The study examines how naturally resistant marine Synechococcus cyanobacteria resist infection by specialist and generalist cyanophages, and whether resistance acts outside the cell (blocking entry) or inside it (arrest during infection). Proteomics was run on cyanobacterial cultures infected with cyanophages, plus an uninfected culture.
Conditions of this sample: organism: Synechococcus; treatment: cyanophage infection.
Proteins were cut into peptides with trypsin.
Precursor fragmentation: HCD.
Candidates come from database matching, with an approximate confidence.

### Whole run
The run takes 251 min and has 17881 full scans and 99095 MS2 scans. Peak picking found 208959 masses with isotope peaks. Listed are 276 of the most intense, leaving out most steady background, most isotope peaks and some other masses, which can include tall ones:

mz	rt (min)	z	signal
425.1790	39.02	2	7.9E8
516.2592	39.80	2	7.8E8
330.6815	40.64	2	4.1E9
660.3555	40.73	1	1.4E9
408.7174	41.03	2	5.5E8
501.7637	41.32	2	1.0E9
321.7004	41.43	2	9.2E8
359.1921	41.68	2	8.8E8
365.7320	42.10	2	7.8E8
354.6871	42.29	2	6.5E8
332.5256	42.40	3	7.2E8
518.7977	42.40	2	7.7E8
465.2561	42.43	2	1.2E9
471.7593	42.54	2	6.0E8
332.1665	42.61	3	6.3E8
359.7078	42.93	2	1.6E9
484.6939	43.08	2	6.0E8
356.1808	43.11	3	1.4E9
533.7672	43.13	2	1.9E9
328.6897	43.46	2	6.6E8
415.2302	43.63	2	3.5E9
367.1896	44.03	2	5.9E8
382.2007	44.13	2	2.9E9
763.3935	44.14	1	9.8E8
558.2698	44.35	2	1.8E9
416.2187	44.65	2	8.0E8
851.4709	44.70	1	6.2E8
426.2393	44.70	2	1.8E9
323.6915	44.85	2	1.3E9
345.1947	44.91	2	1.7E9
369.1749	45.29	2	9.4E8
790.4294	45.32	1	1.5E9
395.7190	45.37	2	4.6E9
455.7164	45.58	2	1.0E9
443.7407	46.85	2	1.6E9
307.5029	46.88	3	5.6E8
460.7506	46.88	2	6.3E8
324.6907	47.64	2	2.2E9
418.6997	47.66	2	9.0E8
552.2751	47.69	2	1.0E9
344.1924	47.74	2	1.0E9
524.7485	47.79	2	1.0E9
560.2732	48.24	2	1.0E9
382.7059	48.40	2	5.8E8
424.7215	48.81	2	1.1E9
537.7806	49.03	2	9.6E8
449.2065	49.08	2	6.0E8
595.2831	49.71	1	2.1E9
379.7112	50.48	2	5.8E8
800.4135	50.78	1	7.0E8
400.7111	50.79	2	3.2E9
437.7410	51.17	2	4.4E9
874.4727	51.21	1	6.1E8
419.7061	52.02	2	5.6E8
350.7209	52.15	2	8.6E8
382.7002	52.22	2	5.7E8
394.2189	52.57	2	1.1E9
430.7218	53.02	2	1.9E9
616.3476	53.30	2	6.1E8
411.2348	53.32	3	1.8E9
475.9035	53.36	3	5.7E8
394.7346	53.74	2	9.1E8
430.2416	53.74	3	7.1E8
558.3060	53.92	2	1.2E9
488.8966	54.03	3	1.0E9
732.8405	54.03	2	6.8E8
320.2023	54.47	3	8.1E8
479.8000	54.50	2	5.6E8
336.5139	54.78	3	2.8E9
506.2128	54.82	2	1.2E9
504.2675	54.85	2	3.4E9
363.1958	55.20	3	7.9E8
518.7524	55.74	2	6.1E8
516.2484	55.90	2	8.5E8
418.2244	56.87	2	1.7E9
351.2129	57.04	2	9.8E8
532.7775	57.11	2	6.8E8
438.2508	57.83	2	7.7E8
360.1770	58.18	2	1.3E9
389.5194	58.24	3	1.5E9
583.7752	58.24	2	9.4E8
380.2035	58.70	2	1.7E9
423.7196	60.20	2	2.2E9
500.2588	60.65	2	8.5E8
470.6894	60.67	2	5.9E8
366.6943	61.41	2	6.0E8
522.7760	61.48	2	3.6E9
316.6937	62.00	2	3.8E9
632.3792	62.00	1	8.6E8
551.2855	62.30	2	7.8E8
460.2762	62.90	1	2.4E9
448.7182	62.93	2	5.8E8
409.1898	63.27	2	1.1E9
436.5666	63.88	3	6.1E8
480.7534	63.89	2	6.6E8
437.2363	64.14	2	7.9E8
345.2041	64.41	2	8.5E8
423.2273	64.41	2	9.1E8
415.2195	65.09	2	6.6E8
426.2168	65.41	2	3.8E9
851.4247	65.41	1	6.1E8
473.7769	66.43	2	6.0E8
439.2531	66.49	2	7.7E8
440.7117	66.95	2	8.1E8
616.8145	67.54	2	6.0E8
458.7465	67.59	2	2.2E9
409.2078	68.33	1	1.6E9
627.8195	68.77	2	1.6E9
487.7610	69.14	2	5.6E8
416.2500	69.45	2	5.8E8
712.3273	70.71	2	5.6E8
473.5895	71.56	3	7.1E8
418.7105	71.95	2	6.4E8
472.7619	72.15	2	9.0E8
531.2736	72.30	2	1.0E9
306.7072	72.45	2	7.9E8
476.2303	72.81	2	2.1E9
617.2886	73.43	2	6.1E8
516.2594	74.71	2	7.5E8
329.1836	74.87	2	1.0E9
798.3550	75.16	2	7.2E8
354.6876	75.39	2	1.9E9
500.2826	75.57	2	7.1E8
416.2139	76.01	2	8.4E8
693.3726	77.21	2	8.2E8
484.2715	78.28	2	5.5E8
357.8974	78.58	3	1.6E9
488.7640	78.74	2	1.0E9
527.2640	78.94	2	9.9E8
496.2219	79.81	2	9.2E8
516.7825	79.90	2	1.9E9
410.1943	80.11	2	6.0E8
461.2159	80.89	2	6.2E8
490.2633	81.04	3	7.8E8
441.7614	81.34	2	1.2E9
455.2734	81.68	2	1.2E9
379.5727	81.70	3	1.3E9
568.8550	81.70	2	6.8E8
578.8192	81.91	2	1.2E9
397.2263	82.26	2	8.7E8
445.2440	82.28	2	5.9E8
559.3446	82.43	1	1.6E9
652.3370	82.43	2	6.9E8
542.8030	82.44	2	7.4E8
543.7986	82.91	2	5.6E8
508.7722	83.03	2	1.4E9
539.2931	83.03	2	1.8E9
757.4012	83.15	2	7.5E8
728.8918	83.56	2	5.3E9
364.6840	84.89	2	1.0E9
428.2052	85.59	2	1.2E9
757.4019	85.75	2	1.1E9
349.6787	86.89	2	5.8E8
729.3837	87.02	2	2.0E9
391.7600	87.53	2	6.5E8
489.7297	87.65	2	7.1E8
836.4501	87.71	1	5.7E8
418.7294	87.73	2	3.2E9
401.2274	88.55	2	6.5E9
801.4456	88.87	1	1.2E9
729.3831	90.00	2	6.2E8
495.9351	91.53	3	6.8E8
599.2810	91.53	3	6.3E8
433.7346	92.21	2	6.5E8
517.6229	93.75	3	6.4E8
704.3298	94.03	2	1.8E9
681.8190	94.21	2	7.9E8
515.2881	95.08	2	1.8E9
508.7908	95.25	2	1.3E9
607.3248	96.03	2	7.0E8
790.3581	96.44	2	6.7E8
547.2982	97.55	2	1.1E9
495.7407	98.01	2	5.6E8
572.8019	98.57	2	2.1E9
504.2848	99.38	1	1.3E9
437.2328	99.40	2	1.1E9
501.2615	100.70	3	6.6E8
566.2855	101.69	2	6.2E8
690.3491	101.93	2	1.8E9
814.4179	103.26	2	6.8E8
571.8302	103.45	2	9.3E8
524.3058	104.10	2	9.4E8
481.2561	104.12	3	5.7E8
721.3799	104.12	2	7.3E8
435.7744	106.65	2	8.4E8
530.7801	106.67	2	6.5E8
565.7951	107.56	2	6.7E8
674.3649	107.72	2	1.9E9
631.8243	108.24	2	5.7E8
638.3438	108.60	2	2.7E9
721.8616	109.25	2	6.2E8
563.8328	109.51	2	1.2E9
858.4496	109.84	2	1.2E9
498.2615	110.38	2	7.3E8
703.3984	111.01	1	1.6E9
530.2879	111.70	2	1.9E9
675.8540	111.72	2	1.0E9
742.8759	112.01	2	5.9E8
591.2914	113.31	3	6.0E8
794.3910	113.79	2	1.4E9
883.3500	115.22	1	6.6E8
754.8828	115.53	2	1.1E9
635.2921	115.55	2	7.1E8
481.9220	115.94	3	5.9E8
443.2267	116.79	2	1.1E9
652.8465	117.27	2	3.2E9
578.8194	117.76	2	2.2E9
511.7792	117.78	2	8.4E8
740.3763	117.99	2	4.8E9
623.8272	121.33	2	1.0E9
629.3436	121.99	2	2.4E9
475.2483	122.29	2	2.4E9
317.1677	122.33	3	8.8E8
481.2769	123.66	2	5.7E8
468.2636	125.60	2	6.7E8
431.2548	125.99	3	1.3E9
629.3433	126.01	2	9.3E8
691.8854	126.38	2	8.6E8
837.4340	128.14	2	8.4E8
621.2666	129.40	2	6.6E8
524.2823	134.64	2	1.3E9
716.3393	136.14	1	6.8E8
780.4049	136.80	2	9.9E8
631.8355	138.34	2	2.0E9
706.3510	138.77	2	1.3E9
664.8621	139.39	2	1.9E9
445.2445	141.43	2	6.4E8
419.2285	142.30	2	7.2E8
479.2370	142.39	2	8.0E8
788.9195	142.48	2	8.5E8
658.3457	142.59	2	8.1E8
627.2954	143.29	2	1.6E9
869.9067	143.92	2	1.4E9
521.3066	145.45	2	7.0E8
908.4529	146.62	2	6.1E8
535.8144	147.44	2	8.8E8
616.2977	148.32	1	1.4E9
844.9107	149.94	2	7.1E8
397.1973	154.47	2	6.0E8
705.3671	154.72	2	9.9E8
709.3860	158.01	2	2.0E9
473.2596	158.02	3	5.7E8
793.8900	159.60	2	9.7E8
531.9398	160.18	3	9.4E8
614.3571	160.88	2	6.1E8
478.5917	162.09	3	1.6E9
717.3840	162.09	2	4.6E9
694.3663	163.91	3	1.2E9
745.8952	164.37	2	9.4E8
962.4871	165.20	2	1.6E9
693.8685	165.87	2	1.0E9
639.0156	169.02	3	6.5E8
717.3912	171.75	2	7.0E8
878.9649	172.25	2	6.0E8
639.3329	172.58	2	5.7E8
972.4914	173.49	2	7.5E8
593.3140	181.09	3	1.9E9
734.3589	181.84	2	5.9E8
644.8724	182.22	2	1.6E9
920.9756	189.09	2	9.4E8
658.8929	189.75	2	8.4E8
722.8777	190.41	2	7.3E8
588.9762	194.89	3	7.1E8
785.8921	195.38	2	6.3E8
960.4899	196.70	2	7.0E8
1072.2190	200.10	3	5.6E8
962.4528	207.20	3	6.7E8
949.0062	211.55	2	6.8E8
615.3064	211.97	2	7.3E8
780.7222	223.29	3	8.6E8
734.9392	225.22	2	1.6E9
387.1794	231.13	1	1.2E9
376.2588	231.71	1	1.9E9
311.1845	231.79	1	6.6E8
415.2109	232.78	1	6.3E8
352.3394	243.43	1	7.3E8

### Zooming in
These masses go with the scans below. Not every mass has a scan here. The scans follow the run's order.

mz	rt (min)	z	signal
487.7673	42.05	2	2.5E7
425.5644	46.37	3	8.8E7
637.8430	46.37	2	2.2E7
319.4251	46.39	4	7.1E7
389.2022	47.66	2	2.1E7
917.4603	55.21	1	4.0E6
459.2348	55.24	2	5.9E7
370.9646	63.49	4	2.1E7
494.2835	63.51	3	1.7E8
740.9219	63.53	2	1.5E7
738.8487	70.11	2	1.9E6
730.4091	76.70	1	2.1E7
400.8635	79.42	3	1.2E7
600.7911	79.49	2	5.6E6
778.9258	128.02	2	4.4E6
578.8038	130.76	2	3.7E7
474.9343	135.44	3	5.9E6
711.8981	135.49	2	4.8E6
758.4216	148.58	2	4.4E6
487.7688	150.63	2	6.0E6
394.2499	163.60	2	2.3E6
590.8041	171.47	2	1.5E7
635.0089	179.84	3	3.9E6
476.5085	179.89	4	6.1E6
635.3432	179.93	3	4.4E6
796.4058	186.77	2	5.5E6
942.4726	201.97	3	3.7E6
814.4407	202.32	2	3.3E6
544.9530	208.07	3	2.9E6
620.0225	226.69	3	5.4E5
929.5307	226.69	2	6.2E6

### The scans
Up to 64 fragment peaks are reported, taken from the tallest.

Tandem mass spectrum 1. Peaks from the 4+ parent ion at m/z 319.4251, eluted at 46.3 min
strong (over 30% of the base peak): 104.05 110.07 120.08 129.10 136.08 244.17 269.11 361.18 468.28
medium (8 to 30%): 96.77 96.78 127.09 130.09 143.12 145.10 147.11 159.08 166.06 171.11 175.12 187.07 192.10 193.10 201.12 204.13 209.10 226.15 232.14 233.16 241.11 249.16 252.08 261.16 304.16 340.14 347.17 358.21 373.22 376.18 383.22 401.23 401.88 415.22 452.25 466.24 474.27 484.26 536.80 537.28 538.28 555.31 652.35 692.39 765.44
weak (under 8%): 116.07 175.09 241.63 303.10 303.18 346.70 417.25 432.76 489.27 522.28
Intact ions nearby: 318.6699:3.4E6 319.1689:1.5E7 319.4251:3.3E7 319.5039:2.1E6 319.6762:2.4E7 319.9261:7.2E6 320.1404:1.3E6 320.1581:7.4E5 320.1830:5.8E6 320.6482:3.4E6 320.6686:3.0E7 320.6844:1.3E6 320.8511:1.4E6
Candidate: AMHAVIDRHPK (99%)
Marked peaks:
mz,ion
104.05,imm M
110.07,imm H
129.10,y1-H2O
130.09,y1-NH3
147.11,y1
175.09,a2
226.15,y2-H2O
244.17,y2
340.14,b3
358.21,y9+++
383.22,y6++
401.88,y10+++
432.76,y7++
468.28,y8++
522.28,int(IDRH)
536.80,y9++
652.35,y5
765.44,y6

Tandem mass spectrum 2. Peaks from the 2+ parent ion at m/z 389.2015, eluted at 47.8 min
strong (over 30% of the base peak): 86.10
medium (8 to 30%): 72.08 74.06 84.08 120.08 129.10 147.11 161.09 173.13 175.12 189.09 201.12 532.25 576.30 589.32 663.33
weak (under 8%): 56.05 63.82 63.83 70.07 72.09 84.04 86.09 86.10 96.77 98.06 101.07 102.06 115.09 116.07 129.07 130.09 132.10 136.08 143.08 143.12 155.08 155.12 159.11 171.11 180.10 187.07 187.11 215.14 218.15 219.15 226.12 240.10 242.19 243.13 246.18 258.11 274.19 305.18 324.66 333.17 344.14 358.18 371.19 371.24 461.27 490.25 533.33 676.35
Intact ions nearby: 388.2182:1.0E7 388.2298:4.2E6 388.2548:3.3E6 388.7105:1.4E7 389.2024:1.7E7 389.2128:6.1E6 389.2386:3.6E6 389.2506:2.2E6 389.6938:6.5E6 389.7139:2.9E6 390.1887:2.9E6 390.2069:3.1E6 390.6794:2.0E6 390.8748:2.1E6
Candidate: TSVDEVK (99%)
Marked peaks:
mz,ion
72.08,imm V
74.06,a1
84.04,imm E-H2O
84.08,imm K-NH3
102.06,imm E
129.10,y1-H2O
130.09,y1-NH3
147.11,y1
161.09,a2
189.09,b2
246.18,y2
344.14,int(VDE)
490.25,y4
589.32,y5
676.35,y6

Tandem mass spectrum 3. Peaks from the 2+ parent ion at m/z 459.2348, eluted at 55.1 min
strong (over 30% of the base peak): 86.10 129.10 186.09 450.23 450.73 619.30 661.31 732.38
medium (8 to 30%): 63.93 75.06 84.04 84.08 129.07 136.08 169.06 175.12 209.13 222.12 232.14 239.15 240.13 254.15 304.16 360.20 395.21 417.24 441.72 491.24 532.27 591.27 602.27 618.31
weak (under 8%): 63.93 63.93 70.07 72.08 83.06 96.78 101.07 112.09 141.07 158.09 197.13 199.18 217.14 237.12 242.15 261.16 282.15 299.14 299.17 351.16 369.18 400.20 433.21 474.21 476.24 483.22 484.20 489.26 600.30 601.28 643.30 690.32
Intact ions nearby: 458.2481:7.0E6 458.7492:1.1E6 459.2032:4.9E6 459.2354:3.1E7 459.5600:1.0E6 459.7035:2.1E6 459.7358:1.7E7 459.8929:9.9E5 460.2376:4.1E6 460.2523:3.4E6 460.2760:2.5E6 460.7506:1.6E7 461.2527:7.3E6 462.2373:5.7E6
Candidate: GQIQMQGR (99%)
Marked peaks:
mz,ion
84.04,imm Q-NH3
86.10,imm L/I
101.07,imm Q
112.09,imm R-NH3
158.09,a2
169.06,b2-NH3
175.12,y1
186.09,b2
232.14,y2
242.15,int(QI)
282.15,b3-NH3
299.17,b3
360.20,y3
450.23,prec-H2O++
474.21,y4-NH3
491.24,y4
602.27,y5-NH3
619.30,y5
732.38,y6

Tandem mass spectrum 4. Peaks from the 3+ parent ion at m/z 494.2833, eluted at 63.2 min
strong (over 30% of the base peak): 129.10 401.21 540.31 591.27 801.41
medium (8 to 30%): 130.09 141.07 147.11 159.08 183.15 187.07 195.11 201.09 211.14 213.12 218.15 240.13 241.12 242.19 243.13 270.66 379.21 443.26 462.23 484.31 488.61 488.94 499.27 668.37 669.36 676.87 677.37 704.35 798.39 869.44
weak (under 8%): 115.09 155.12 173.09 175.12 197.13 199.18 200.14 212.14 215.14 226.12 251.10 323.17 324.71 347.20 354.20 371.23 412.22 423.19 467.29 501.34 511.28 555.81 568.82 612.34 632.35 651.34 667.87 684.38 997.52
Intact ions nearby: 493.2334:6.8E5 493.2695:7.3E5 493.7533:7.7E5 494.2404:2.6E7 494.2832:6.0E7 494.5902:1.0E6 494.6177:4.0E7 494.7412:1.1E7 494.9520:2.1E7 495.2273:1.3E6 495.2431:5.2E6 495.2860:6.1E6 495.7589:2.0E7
Candidate: KEILKAEEPPQAK (99%)
Marked peaks:
mz,ion
129.10,y1-H2O
130.09,y1-NH3
147.11,y1
200.14,y2-H2O
218.15,y2
240.13,b2-H2O
241.12,b2-NH3
270.66,y5++
323.17,int(PPQ)
354.20,b3-NH3
371.23,b3
443.26,y4
467.29,b4-NH3
484.31,b4
488.61,prec-NH3+++
488.94,prec-NH3+++ isotope
499.27,y9++
511.28,b9-NH3++
540.31,y5
555.81,y10++
612.34,y11++
632.35,b11++
651.34,y6-H2O
667.87,b12++
668.37,y12-NH3++
669.36,y6
676.87,y12++
677.37,y12++ isotope
798.39,y7
869.44,y8
997.52,y9

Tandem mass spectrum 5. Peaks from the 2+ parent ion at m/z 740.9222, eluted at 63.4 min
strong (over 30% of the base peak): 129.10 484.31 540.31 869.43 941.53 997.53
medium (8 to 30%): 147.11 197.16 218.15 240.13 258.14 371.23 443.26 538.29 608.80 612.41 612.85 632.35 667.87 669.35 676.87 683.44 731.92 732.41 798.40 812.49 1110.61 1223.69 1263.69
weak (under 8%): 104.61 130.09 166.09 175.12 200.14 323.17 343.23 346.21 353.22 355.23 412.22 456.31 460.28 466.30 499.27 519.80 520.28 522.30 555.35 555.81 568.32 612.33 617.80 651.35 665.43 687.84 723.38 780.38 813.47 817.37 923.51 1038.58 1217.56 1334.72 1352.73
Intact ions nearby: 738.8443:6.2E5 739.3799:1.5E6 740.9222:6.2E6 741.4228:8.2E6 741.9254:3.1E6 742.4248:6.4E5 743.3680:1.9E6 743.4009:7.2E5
Same neutral mass as scan 4, in a different charge state and at about the same time. The peaks in common include that scan's y5, y6, y7, y8, y9, y9++, y10++ and y12++.
Candidate: KEILKAEEPPQAK (99%)
Marked peaks:
mz,ion
129.10,y1-H2O
130.09,y1-NH3
147.11,y1
200.14,y2-H2O
218.15,y2
240.13,b2-H2O
258.14,b2
323.17,int(PPQ)
343.23,a3
346.21,y3
353.22,b3-H2O
371.23,b3
443.26,y4
456.31,a4
466.30,b4-H2O
484.31,b4
499.27,y9++
519.80,b9++
540.31,y5
555.81,y10++
568.32,b10++
612.41,b5
632.35,b11++
651.35,y6-H2O
665.43,b6-H2O
667.87,b12++
669.35,y6
676.87,y12++
683.44,b6
731.92,prec-H2O++
732.41,prec-NH3++
798.40,y7
812.49,b7
869.43,y8
923.51,b8-H2O
941.53,b8
997.53,y9
1038.58,b9
1110.61,y10
1223.69,y11
1263.69,b11
1334.72,b12
1352.73,y12

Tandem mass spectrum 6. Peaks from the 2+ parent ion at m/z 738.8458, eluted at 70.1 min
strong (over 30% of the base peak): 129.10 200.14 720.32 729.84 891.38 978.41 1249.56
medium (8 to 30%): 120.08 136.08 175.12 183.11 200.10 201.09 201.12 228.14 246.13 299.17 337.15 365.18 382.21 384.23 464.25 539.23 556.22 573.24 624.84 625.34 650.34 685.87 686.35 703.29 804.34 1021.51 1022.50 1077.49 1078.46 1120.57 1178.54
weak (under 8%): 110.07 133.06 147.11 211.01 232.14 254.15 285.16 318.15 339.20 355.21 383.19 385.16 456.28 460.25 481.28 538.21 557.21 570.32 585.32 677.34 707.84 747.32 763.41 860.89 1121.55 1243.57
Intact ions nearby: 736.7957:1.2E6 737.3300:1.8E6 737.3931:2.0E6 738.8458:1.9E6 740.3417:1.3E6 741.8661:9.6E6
Candidate: QVATVSSGGDDEVGR (90%)
Marked peaks:
mz,ion
175.12,y1
200.14,a2
228.14,b2
232.14,y2
299.17,b3
382.21,b4-H2O
383.19,b4-NH3
460.25,y4
481.28,b5-H2O
729.84,prec-H2O++
747.32,y7
804.34,y8
891.38,y9
978.41,y10
1077.49,y11
1178.54,y12
1249.56,y13

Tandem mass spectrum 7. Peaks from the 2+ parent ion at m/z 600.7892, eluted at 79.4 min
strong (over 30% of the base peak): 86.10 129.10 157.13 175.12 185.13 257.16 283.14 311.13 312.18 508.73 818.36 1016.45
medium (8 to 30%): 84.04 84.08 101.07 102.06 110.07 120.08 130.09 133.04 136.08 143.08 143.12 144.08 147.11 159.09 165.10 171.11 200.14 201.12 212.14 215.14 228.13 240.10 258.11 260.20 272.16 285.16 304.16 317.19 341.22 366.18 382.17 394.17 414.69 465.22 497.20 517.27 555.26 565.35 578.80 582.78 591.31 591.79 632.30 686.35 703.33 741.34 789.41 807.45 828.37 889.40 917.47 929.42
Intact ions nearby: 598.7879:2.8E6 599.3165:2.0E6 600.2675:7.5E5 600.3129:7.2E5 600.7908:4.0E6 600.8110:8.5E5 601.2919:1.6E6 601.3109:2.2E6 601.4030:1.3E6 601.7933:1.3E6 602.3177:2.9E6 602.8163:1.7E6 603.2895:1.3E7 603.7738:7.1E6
Candidate: AISTSWQDHR (99%)
Marked peaks:
mz,ion
84.04,imm Q-NH3
86.10,imm L/I
101.07,imm Q
110.07,imm H
157.13,a2
159.09,imm W
175.12,y1
185.13,b2
201.12,int(IS)
272.16,b3
312.18,y2
414.69,y6++
465.22,y7++
508.73,y8++
555.26,y4
741.34,y5
828.37,y6
889.40,b8
929.42,y7
1016.45,y8

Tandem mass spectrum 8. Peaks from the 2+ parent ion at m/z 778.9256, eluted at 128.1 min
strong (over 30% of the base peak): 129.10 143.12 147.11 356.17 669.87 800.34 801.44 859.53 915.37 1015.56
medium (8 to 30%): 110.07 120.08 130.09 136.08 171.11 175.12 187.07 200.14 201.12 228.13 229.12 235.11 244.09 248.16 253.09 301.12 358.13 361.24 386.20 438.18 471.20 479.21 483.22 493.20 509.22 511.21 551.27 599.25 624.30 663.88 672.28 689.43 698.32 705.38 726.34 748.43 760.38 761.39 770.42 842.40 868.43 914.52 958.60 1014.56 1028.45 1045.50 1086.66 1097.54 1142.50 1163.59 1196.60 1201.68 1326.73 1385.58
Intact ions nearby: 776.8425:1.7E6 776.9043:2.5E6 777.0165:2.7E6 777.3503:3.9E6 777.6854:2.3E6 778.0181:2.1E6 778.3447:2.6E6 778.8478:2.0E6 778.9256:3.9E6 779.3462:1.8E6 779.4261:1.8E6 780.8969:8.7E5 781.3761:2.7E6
Candidate: AFHDQVGITGAVLTK (99%)
Marked peaks:
mz,ion
110.07,imm H
120.08,imm F
129.10,y1-H2O
130.09,y1-NH3
147.11,y1
228.13,int(GAV)
248.16,y2
356.17,b3
361.24,y3
471.20,b4
599.25,b5
669.87,y13++
689.43,y7
698.32,b6
770.42,prec-NH3++
859.53,y9
868.43,b8
958.60,y10
1086.66,y11
1097.54,b11
1196.60,b12
1201.68,y12

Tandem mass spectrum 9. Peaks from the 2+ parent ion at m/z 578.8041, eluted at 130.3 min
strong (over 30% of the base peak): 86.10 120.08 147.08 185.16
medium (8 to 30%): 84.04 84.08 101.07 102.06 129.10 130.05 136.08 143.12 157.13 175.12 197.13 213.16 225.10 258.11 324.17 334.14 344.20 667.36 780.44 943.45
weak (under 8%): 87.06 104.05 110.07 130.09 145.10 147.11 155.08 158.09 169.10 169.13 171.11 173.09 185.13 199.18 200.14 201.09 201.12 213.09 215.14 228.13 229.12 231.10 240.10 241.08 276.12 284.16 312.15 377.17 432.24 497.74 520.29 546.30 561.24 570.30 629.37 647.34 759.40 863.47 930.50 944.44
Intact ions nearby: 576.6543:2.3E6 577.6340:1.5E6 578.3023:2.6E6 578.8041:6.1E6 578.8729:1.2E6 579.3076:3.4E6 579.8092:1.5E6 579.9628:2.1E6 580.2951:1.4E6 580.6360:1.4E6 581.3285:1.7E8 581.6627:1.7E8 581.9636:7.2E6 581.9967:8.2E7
Candidate: SHVPVFITEQ (99%)
Marked peaks:
mz,ion
84.04,imm E-H2O
86.10,imm L/I
101.07,imm Q
102.06,imm E
110.07,imm H
120.08,imm F
130.05,y1-NH3
147.08,y1
169.13,int(VP-CO)
197.13,int(VP)
213.09,int(TE-H2O)
215.14,int(IT)
225.10,b2
231.10,int(TE)
258.11,y2-H2O
276.12,y2
324.17,b3
344.20,int(PVF)
377.17,y3
432.24,b8-H2O++
520.29,b5
667.36,b6
780.44,b7
863.47,b8-H2O

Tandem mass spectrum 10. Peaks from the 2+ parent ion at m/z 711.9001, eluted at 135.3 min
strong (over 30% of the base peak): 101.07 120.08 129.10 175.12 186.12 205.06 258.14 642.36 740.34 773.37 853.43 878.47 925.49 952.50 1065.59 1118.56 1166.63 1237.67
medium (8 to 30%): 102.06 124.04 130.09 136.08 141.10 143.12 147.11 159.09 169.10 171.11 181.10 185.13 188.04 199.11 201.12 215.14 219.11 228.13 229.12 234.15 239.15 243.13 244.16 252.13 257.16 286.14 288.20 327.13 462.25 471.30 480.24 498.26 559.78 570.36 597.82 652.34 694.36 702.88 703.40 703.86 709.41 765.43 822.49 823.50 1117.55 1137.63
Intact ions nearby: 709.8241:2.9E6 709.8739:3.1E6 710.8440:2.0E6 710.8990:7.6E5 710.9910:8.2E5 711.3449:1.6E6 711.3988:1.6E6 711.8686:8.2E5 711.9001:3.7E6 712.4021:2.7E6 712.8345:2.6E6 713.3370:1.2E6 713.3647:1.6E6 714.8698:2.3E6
Candidate: GKATLVIYDDLSK (90%)
Marked peaks:
mz,ion
129.10,y1-H2O
130.09,y1-NH3
136.08,imm Y
147.11,y1
169.10,b2-NH3
186.12,b2
234.15,y2
239.15,b3-H2O
257.16,b3
462.25,y4
471.30,b5
570.36,b6
702.88,prec-H2O++
740.34,y6
853.43,y7
952.50,y8
1065.59,y9
1166.63,y10
1237.67,y11

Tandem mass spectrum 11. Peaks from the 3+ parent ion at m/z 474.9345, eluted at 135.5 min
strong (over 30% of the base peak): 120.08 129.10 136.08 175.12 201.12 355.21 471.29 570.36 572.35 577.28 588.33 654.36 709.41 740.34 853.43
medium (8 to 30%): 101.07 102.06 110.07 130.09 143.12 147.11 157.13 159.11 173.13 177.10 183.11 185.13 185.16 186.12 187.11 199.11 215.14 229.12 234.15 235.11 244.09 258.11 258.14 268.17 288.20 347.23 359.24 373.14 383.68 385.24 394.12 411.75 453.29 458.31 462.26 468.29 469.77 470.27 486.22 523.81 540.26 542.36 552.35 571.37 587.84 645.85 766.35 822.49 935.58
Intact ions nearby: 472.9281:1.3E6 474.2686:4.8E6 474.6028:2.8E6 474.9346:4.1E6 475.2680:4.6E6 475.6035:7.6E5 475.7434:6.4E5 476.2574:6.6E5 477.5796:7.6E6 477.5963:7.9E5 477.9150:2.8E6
The same neutral mass as scan 10, in a different charge state and at about the same time. The peaks in common include scan 10's b2, b5, b6, y1, y2, y4, y6 and y7.
Candidate: GKATLVIYDDLSK (99%)
Marked peaks:
mz,ion
120.08,b3-H2O++
129.10,y1-H2O
130.09,y1-NH3
136.08,imm Y
147.11,y1
186.12,b2
234.15,y2
347.23,y3
385.24,int(ATLV)
394.12,int(YDD)
453.29,b5-H2O
462.26,y4
471.29,b5
542.36,a6
552.35,b6-H2O
570.36,b6
577.28,y5
740.34,y6
853.43,y7

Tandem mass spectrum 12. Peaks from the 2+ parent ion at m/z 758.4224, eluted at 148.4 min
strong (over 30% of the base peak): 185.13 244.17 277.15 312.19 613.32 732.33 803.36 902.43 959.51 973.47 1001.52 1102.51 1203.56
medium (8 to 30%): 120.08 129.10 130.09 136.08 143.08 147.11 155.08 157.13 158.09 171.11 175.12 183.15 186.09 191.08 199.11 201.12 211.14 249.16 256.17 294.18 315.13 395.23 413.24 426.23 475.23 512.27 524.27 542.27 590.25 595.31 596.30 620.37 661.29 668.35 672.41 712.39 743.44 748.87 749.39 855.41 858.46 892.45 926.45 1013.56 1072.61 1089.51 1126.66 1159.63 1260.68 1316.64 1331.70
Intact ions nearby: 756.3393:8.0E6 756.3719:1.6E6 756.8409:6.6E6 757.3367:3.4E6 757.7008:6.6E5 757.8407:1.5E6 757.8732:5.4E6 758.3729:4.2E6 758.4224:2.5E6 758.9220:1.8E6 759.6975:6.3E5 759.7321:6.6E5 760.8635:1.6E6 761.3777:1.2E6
Candidate: IAATSLTDAAQQVVK (99%)
Marked peaks:
mz,ion
129.10,y1-H2O
130.09,y1-NH3
147.11,y1
157.13,a2
185.13,b2
256.17,b3
426.23,b5-H2O
672.41,y6
743.44,y7
858.46,y8
959.51,y9
1072.61,y10
1159.63,y11
1260.68,y12
1331.70,y13

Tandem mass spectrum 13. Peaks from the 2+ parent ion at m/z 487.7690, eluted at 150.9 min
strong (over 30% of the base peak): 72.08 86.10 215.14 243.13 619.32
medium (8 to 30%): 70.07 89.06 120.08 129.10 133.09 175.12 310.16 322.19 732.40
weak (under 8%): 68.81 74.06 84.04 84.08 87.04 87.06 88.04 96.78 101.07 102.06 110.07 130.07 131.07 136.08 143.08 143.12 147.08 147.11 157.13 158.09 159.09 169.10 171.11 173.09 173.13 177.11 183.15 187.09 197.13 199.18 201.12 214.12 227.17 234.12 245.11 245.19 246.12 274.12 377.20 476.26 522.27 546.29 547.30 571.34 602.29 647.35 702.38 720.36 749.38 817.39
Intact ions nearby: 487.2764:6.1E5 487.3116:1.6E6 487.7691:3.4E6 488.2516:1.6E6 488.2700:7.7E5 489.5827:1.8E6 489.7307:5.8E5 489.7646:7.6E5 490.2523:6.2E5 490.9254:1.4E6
Candidate: LEIPAEFR (99%)
Marked peaks:
mz,ion
70.07,imm P
84.04,imm E-H2O
86.10,imm L/I
102.06,imm E
120.08,imm F
158.09,y1-NH3
169.10,int(PA)
175.12,y1
215.14,a2
243.13,b2
310.16,y5++
322.19,y2
522.27,y4
602.29,y5-NH3
619.32,y5
732.40,y6

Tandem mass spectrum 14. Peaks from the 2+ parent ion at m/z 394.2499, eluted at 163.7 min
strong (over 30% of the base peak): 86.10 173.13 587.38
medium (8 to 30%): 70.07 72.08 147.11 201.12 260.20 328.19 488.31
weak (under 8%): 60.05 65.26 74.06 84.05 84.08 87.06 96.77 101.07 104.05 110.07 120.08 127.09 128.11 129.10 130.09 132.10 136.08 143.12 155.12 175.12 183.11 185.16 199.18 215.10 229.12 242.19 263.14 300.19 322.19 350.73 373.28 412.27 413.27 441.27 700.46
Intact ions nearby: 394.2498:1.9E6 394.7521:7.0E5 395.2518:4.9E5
Candidate: SLVDLLK (99%)
Marked peaks:
mz,ion
60.05,a1
72.08,imm V
84.08,imm K-NH3
86.10,imm L/I
129.10,y1-H2O
130.09,y1-NH3
147.11,y1
173.13,a2
183.11,b2-H2O
201.12,b2
215.10,int(VD)
229.12,int(DL)
242.19,y2-H2O
260.20,y2
300.19,b3
328.19,int(LVD)
350.73,y6++
373.28,y3
441.27,int(LVDL)
488.31,y4
587.38,y5
700.46,y6

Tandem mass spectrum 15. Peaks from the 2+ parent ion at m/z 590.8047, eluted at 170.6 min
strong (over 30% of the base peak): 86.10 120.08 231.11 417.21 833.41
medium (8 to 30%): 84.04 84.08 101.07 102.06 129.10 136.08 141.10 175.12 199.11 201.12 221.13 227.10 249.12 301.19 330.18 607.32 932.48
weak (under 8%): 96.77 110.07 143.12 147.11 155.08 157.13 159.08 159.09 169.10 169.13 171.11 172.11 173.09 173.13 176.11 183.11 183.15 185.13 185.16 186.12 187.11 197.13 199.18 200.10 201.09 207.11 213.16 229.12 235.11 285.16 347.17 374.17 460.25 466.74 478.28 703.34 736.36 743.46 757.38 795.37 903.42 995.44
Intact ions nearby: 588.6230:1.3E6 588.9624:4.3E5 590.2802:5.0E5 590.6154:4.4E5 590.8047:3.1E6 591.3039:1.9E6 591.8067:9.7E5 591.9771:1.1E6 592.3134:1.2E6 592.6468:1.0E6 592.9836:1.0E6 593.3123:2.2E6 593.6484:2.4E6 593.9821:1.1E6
Candidate: FTVPEFIGDR (99%)
Marked peaks:
mz,ion
84.04,imm E-H2O
86.10,imm L/I
102.06,imm E
120.08,imm F
143.12,int(IG-CO)
169.13,int(VP-CO)
171.11,int(IG)
173.13,int(TV-CO)
175.12,y1
183.11,int(TV-H2O)
197.13,int(VP)
199.11,int(PE-CO)
201.12,int(TV)
221.13,a2
227.10,int(PE)
231.11,b2-H2O
249.12,b2
330.18,b3-H2O
347.17,y3
374.17,int(PEF)
417.21,y7++
460.25,y4
466.74,y8++
607.32,y5
703.34,b6-H2O
736.36,y6
833.41,y7
932.48,y8

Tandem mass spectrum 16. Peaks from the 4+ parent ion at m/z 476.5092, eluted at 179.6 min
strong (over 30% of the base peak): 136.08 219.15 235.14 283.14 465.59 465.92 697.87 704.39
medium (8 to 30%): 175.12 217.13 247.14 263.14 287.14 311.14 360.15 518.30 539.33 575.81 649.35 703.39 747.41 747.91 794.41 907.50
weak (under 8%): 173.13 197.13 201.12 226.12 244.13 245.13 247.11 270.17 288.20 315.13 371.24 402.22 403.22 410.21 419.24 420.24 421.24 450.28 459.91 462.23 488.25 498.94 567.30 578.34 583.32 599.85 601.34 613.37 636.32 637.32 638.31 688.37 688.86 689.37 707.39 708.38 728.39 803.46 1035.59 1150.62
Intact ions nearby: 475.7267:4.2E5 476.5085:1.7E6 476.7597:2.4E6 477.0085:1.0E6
Candidate: VFYVPFDKLSEQFKR (99%)
Marked peaks:
mz,ion
136.08,imm Y
173.13,int(LS-CO)
175.12,y1
197.13,int(VP)
201.12,int(LS)
217.13,y3-NH3++
219.15,a2
235.14,int(YV-CO)
244.13,int(DK)
245.13,int(PF)
247.14,b2
263.14,int(YV)
283.14,int(FY-CO)
311.14,int(FY)
360.15,int(PFD)
410.21,b3
450.28,y3
465.59,y11+++
465.92,y11+++ isotope
488.25,int(PFDK)
518.30,y8++
567.30,y9-NH3++
575.81,y9++
578.34,y4
601.34,int(PFDKL)
649.35,y10++
688.86,y11-H2O++
689.37,y5-H2O
697.87,y11++
707.39,y5
747.41,y12++
747.91,y12++ isotope
794.41,y6
907.50,y7
1035.59,y8
1150.62,y9

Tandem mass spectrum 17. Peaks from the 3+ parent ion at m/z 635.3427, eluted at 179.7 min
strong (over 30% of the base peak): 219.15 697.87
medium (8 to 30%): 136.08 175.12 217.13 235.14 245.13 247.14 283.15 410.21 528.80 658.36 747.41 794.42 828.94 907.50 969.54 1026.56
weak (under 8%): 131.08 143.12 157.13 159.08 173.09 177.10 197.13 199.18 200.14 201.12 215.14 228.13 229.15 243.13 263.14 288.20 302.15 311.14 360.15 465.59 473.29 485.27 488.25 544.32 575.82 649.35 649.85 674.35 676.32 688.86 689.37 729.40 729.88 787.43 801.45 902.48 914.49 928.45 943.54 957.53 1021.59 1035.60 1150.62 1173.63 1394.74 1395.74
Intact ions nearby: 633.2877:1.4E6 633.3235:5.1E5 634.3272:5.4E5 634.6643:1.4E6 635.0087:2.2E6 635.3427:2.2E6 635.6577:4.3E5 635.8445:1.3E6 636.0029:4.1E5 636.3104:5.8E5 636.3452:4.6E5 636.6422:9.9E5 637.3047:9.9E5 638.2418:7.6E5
Candidate: VFYVPFDKLSEQFKR via the M+1 peak (99%)
Marked peaks:
mz,ion
136.08,imm Y
175.12,y1
197.13,int(VP)
201.12,int(LS)
217.13,y3-NH3++
219.15,a2
235.14,int(YV-CO)
245.13,int(PF)
247.14,b2
263.14,int(YV)
311.14,int(FY)
360.15,int(PFD)
410.21,b3
488.25,int(PFDK)
575.82,y9++
649.35,y10++
649.85,y10++ isotope
688.86,y11-H2O++
689.37,y5-H2O
697.87,y11++
747.41,y12++
794.42,y6
828.94,y13++
902.48,y14++
907.50,y7
1035.60,y8
1150.62,y9
1394.74,y11
1395.74,y11 isotope

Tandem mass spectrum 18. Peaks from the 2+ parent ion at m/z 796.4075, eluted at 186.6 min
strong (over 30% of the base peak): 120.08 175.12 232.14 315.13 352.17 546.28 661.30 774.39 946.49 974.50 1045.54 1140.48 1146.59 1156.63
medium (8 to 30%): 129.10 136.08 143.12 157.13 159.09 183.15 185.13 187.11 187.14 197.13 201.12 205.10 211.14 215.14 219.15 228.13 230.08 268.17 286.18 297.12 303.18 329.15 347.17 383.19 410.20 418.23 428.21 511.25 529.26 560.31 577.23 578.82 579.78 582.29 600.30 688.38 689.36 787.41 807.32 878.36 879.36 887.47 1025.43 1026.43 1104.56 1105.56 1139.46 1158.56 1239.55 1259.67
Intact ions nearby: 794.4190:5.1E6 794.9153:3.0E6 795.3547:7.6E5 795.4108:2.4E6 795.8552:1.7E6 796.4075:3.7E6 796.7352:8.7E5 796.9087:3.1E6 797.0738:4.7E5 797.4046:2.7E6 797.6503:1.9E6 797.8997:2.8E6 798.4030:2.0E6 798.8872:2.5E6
Candidate: SGSTLTASLLDGWQR (99%)
Marked peaks:
mz,ion
159.09,imm W
175.12,y1
268.17,int(LTA-H2O)
286.18,int(LTA)
303.18,y2
315.13,b4-H2O
428.21,b5-H2O
529.26,b6-H2O
546.28,y4
600.30,b7-H2O
661.30,y5
774.39,y6
787.41,prec-H2O++
887.47,y7
974.50,y8
1045.54,y9
1146.59,y10
1259.67,y11

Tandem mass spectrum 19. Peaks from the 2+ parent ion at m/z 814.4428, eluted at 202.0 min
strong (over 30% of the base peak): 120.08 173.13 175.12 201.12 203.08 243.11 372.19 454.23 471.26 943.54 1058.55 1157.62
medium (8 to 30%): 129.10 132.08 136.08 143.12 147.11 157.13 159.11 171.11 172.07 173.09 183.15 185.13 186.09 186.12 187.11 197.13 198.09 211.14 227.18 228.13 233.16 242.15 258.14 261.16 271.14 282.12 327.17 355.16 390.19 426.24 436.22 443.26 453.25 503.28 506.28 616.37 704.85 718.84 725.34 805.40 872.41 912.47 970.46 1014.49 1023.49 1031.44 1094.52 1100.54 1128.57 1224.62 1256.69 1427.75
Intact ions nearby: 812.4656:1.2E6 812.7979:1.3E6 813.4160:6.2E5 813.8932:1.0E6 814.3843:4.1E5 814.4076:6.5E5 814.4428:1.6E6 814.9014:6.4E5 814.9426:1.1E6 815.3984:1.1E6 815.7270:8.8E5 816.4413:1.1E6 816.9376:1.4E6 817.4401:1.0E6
Candidate: SLGNVVDPMVIIEGGK (99%)
Marked peaks:
mz,ion
129.10,y1-H2O
143.12,int(LG-CO)
147.11,y1
171.11,int(LG)
172.07,int(GN)
173.13,a2
186.12,y2-H2O
187.11,y2-NH3
201.12,b2
227.18,int(II)
258.14,b3
261.16,y3
271.14,int(GNV)
355.16,b4-NH3
372.19,b4
443.26,a5
453.25,b5-H2O
454.23,b5-NH3
471.26,b5
503.28,y5
616.37,y6
943.54,y9
1058.55,y10
1157.62,y11
1256.69,y12
1427.75,y14

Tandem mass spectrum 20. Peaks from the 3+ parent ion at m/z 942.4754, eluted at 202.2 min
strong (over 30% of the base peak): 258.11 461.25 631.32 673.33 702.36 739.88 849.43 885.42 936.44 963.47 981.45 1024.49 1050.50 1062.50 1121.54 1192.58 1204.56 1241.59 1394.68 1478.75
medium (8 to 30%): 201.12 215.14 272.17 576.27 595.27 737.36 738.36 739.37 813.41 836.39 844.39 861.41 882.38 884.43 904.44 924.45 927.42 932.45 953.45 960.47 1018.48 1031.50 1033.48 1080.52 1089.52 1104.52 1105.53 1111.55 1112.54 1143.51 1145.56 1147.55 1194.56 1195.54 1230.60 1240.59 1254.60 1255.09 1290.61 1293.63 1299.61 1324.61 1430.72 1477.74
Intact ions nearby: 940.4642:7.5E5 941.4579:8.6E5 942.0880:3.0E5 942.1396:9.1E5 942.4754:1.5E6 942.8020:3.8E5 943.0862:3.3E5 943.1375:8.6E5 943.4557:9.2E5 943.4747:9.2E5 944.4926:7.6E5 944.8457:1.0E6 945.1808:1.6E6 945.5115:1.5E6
Candidate: LYKNDGVNNADLITTAASNFAPDMIR via the M+1 peak (99%)
Marked peaks:
mz,ion
215.14,int(IT)
631.32,y5
673.33,b6-H2O
702.36,y6
849.43,y7
904.44,b8
963.47,y8
1018.48,b9
1033.48,y9-NH3
1050.50,y9
1089.52,b10
1104.52,y10-NH3
1105.53,y10-NH3 isotope
1121.54,y10
1192.58,y11
1194.56,b23-H2O++
1204.56,b11
1293.63,y12
1394.68,y13
1430.72,b13

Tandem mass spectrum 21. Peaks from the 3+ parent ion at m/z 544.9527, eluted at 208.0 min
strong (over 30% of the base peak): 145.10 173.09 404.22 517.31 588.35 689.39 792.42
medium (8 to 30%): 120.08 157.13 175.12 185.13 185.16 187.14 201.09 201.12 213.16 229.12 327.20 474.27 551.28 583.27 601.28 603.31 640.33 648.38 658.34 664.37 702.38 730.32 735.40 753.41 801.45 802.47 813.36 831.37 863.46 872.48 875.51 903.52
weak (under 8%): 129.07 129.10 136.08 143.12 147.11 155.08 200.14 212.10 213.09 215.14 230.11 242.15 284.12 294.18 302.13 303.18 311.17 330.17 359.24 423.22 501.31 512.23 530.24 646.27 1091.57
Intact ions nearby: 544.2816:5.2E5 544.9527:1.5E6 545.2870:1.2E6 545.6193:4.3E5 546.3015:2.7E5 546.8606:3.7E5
Candidate: TAEDLAETITALTQR (99%)
Marked peaks:
mz,ion
145.10,a2
155.08,b2-H2O
157.13,int(LA-CO)
173.09,b2
175.12,y1
185.13,int(LA)
187.14,int(TI-CO)
201.09,int(AE)
201.12,int(DL-CO)
212.10,int(TQ-H2O)
215.14,int(TI)
229.12,int(DL)
230.11,int(TQ)
284.12,b3-H2O
302.13,b3
303.18,y2
404.22,y3
512.23,b5-H2O
517.31,y4
530.24,b5
583.27,b6-H2O
588.35,y5
601.28,b6
689.39,y6
730.32,b7
813.36,b8-H2O
831.37,b8
903.52,y8

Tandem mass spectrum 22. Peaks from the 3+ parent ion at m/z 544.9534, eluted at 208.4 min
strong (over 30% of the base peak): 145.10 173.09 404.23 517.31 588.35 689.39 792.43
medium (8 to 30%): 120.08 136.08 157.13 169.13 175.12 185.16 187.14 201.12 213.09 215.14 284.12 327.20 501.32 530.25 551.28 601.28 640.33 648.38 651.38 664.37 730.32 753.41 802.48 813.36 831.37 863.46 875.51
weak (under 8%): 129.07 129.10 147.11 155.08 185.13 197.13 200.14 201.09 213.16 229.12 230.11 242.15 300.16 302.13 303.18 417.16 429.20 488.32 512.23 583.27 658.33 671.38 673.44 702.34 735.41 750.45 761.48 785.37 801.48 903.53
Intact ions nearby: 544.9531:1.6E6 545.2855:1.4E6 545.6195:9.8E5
The same precursor as scan 21 and at about the same time. Recurring here: scan 21's b8, y1, y2, y3, y4, y5, y6 and y8.
Candidate: TAEDLAETITALTQR (99%)
Marked peaks:
mz,ion
145.10,a2
155.08,b2-H2O
157.13,int(LA-CO)
173.09,b2
175.12,y1
185.13,int(LA)
187.14,int(TI-CO)
197.13,int(TI-H2O)
201.09,int(AE)
201.12,int(DL-CO)
215.14,int(TI)
229.12,int(DL)
230.11,int(TQ)
284.12,b3-H2O
300.16,int(DLA)
302.13,b3
303.18,y2
404.23,y3
417.16,b4
429.20,int(AEDL)
512.23,b5-H2O
517.31,y4
530.25,b5
583.27,b6-H2O
588.35,y5
601.28,b6
671.38,y6-H2O
689.39,y6
730.32,b7
802.48,y7
813.36,b8-H2O
831.37,b8
903.53,y8

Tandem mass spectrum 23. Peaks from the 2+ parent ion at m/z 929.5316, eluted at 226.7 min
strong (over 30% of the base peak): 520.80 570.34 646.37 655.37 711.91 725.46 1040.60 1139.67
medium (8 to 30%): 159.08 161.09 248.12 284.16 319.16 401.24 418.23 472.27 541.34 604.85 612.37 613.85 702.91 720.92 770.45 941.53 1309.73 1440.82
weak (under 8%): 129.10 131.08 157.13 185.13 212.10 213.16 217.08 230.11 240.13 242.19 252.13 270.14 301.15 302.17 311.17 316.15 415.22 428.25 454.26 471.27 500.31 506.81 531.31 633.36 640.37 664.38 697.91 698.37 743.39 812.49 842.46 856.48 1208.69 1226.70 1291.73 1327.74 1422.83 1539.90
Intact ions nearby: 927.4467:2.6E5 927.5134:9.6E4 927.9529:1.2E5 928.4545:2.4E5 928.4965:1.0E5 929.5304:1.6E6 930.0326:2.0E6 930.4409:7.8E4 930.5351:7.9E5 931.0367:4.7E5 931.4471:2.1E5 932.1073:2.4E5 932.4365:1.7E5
Candidate: AILKDAISEVVSTLVASAA (99%)
Marked peaks:
mz,ion
131.08,int(AS-CO)
157.13,a2
159.08,int(AS)
161.09,y2
185.13,b2
213.16,int(LV)
217.08,int(SE)
230.11,y3-H2O
242.19,int(LK)
248.12,y3
284.16,int(STL-H2O)
301.15,y4-H2O
302.17,int(STL)
316.15,int(SEV)
319.16,y4
401.24,int(VSTL)
415.22,int(SEVV)
418.23,y5
428.25,int(LKDA)
471.27,b9++
520.80,b10++
531.31,y6
570.34,b11++
604.85,b12-H2O++
612.37,b6
613.85,b12++
655.37,b13-H2O++
664.38,b13++
711.91,b14-H2O++
720.92,b14++
725.46,b7
770.45,b15++
812.49,b8
941.53,b9
1040.60,b10
1139.67,b11
1208.69,b12-H2O
1226.70,b12
1309.73,b13-H2O
1327.74,b13
1422.83,b14-H2O
1440.82,b14
1539.90,b15

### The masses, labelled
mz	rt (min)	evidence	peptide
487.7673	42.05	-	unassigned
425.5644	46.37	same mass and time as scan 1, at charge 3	AMHAVIDRHPK
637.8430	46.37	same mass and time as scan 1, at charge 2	AMHAVIDRHPK
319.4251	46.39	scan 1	AMHAVIDRHPK
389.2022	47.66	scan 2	TSVDEVK
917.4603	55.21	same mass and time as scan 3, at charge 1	GQIQMQGR
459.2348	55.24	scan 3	GQIQMQGR
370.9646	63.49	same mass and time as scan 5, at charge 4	KEILKAEEPPQAK
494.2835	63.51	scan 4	KEILKAEEPPQAK
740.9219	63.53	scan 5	KEILKAEEPPQAK
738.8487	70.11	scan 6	QVATVSSGGDDEVGR
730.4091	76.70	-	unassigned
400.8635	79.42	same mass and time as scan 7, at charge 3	AISTSWQDHR
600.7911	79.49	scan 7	AISTSWQDHR
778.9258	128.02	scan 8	AFHDQVGITGAVLTK
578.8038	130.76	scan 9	SHVPVFITEQ
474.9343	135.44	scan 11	GKATLVIYDDLSK
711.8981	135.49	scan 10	GKATLVIYDDLSK
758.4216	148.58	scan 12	IAATSLTDAAQQVVK
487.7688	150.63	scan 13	LEIPAEFR
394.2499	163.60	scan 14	SLVDLLK
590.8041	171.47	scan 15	FTVPEFIGDR
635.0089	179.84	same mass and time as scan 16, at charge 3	VFYVPFDKLSEQFKR
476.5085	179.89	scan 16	VFYVPFDKLSEQFKR
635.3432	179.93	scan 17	VFYVPFDKLSEQFKR via the M+1 peak
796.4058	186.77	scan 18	SGSTLTASLLDGWQR
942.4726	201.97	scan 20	LYKNDGVNNADLITTAASNFAPDMIR via the M+1 peak
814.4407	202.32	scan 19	SLGNVVDPMVIIEGGK
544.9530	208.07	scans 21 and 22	TAEDLAETITALTQR
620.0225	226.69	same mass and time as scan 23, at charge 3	AILKDAISEVVSTLVASAA
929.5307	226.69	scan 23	AILKDAISEVVSTLVASAA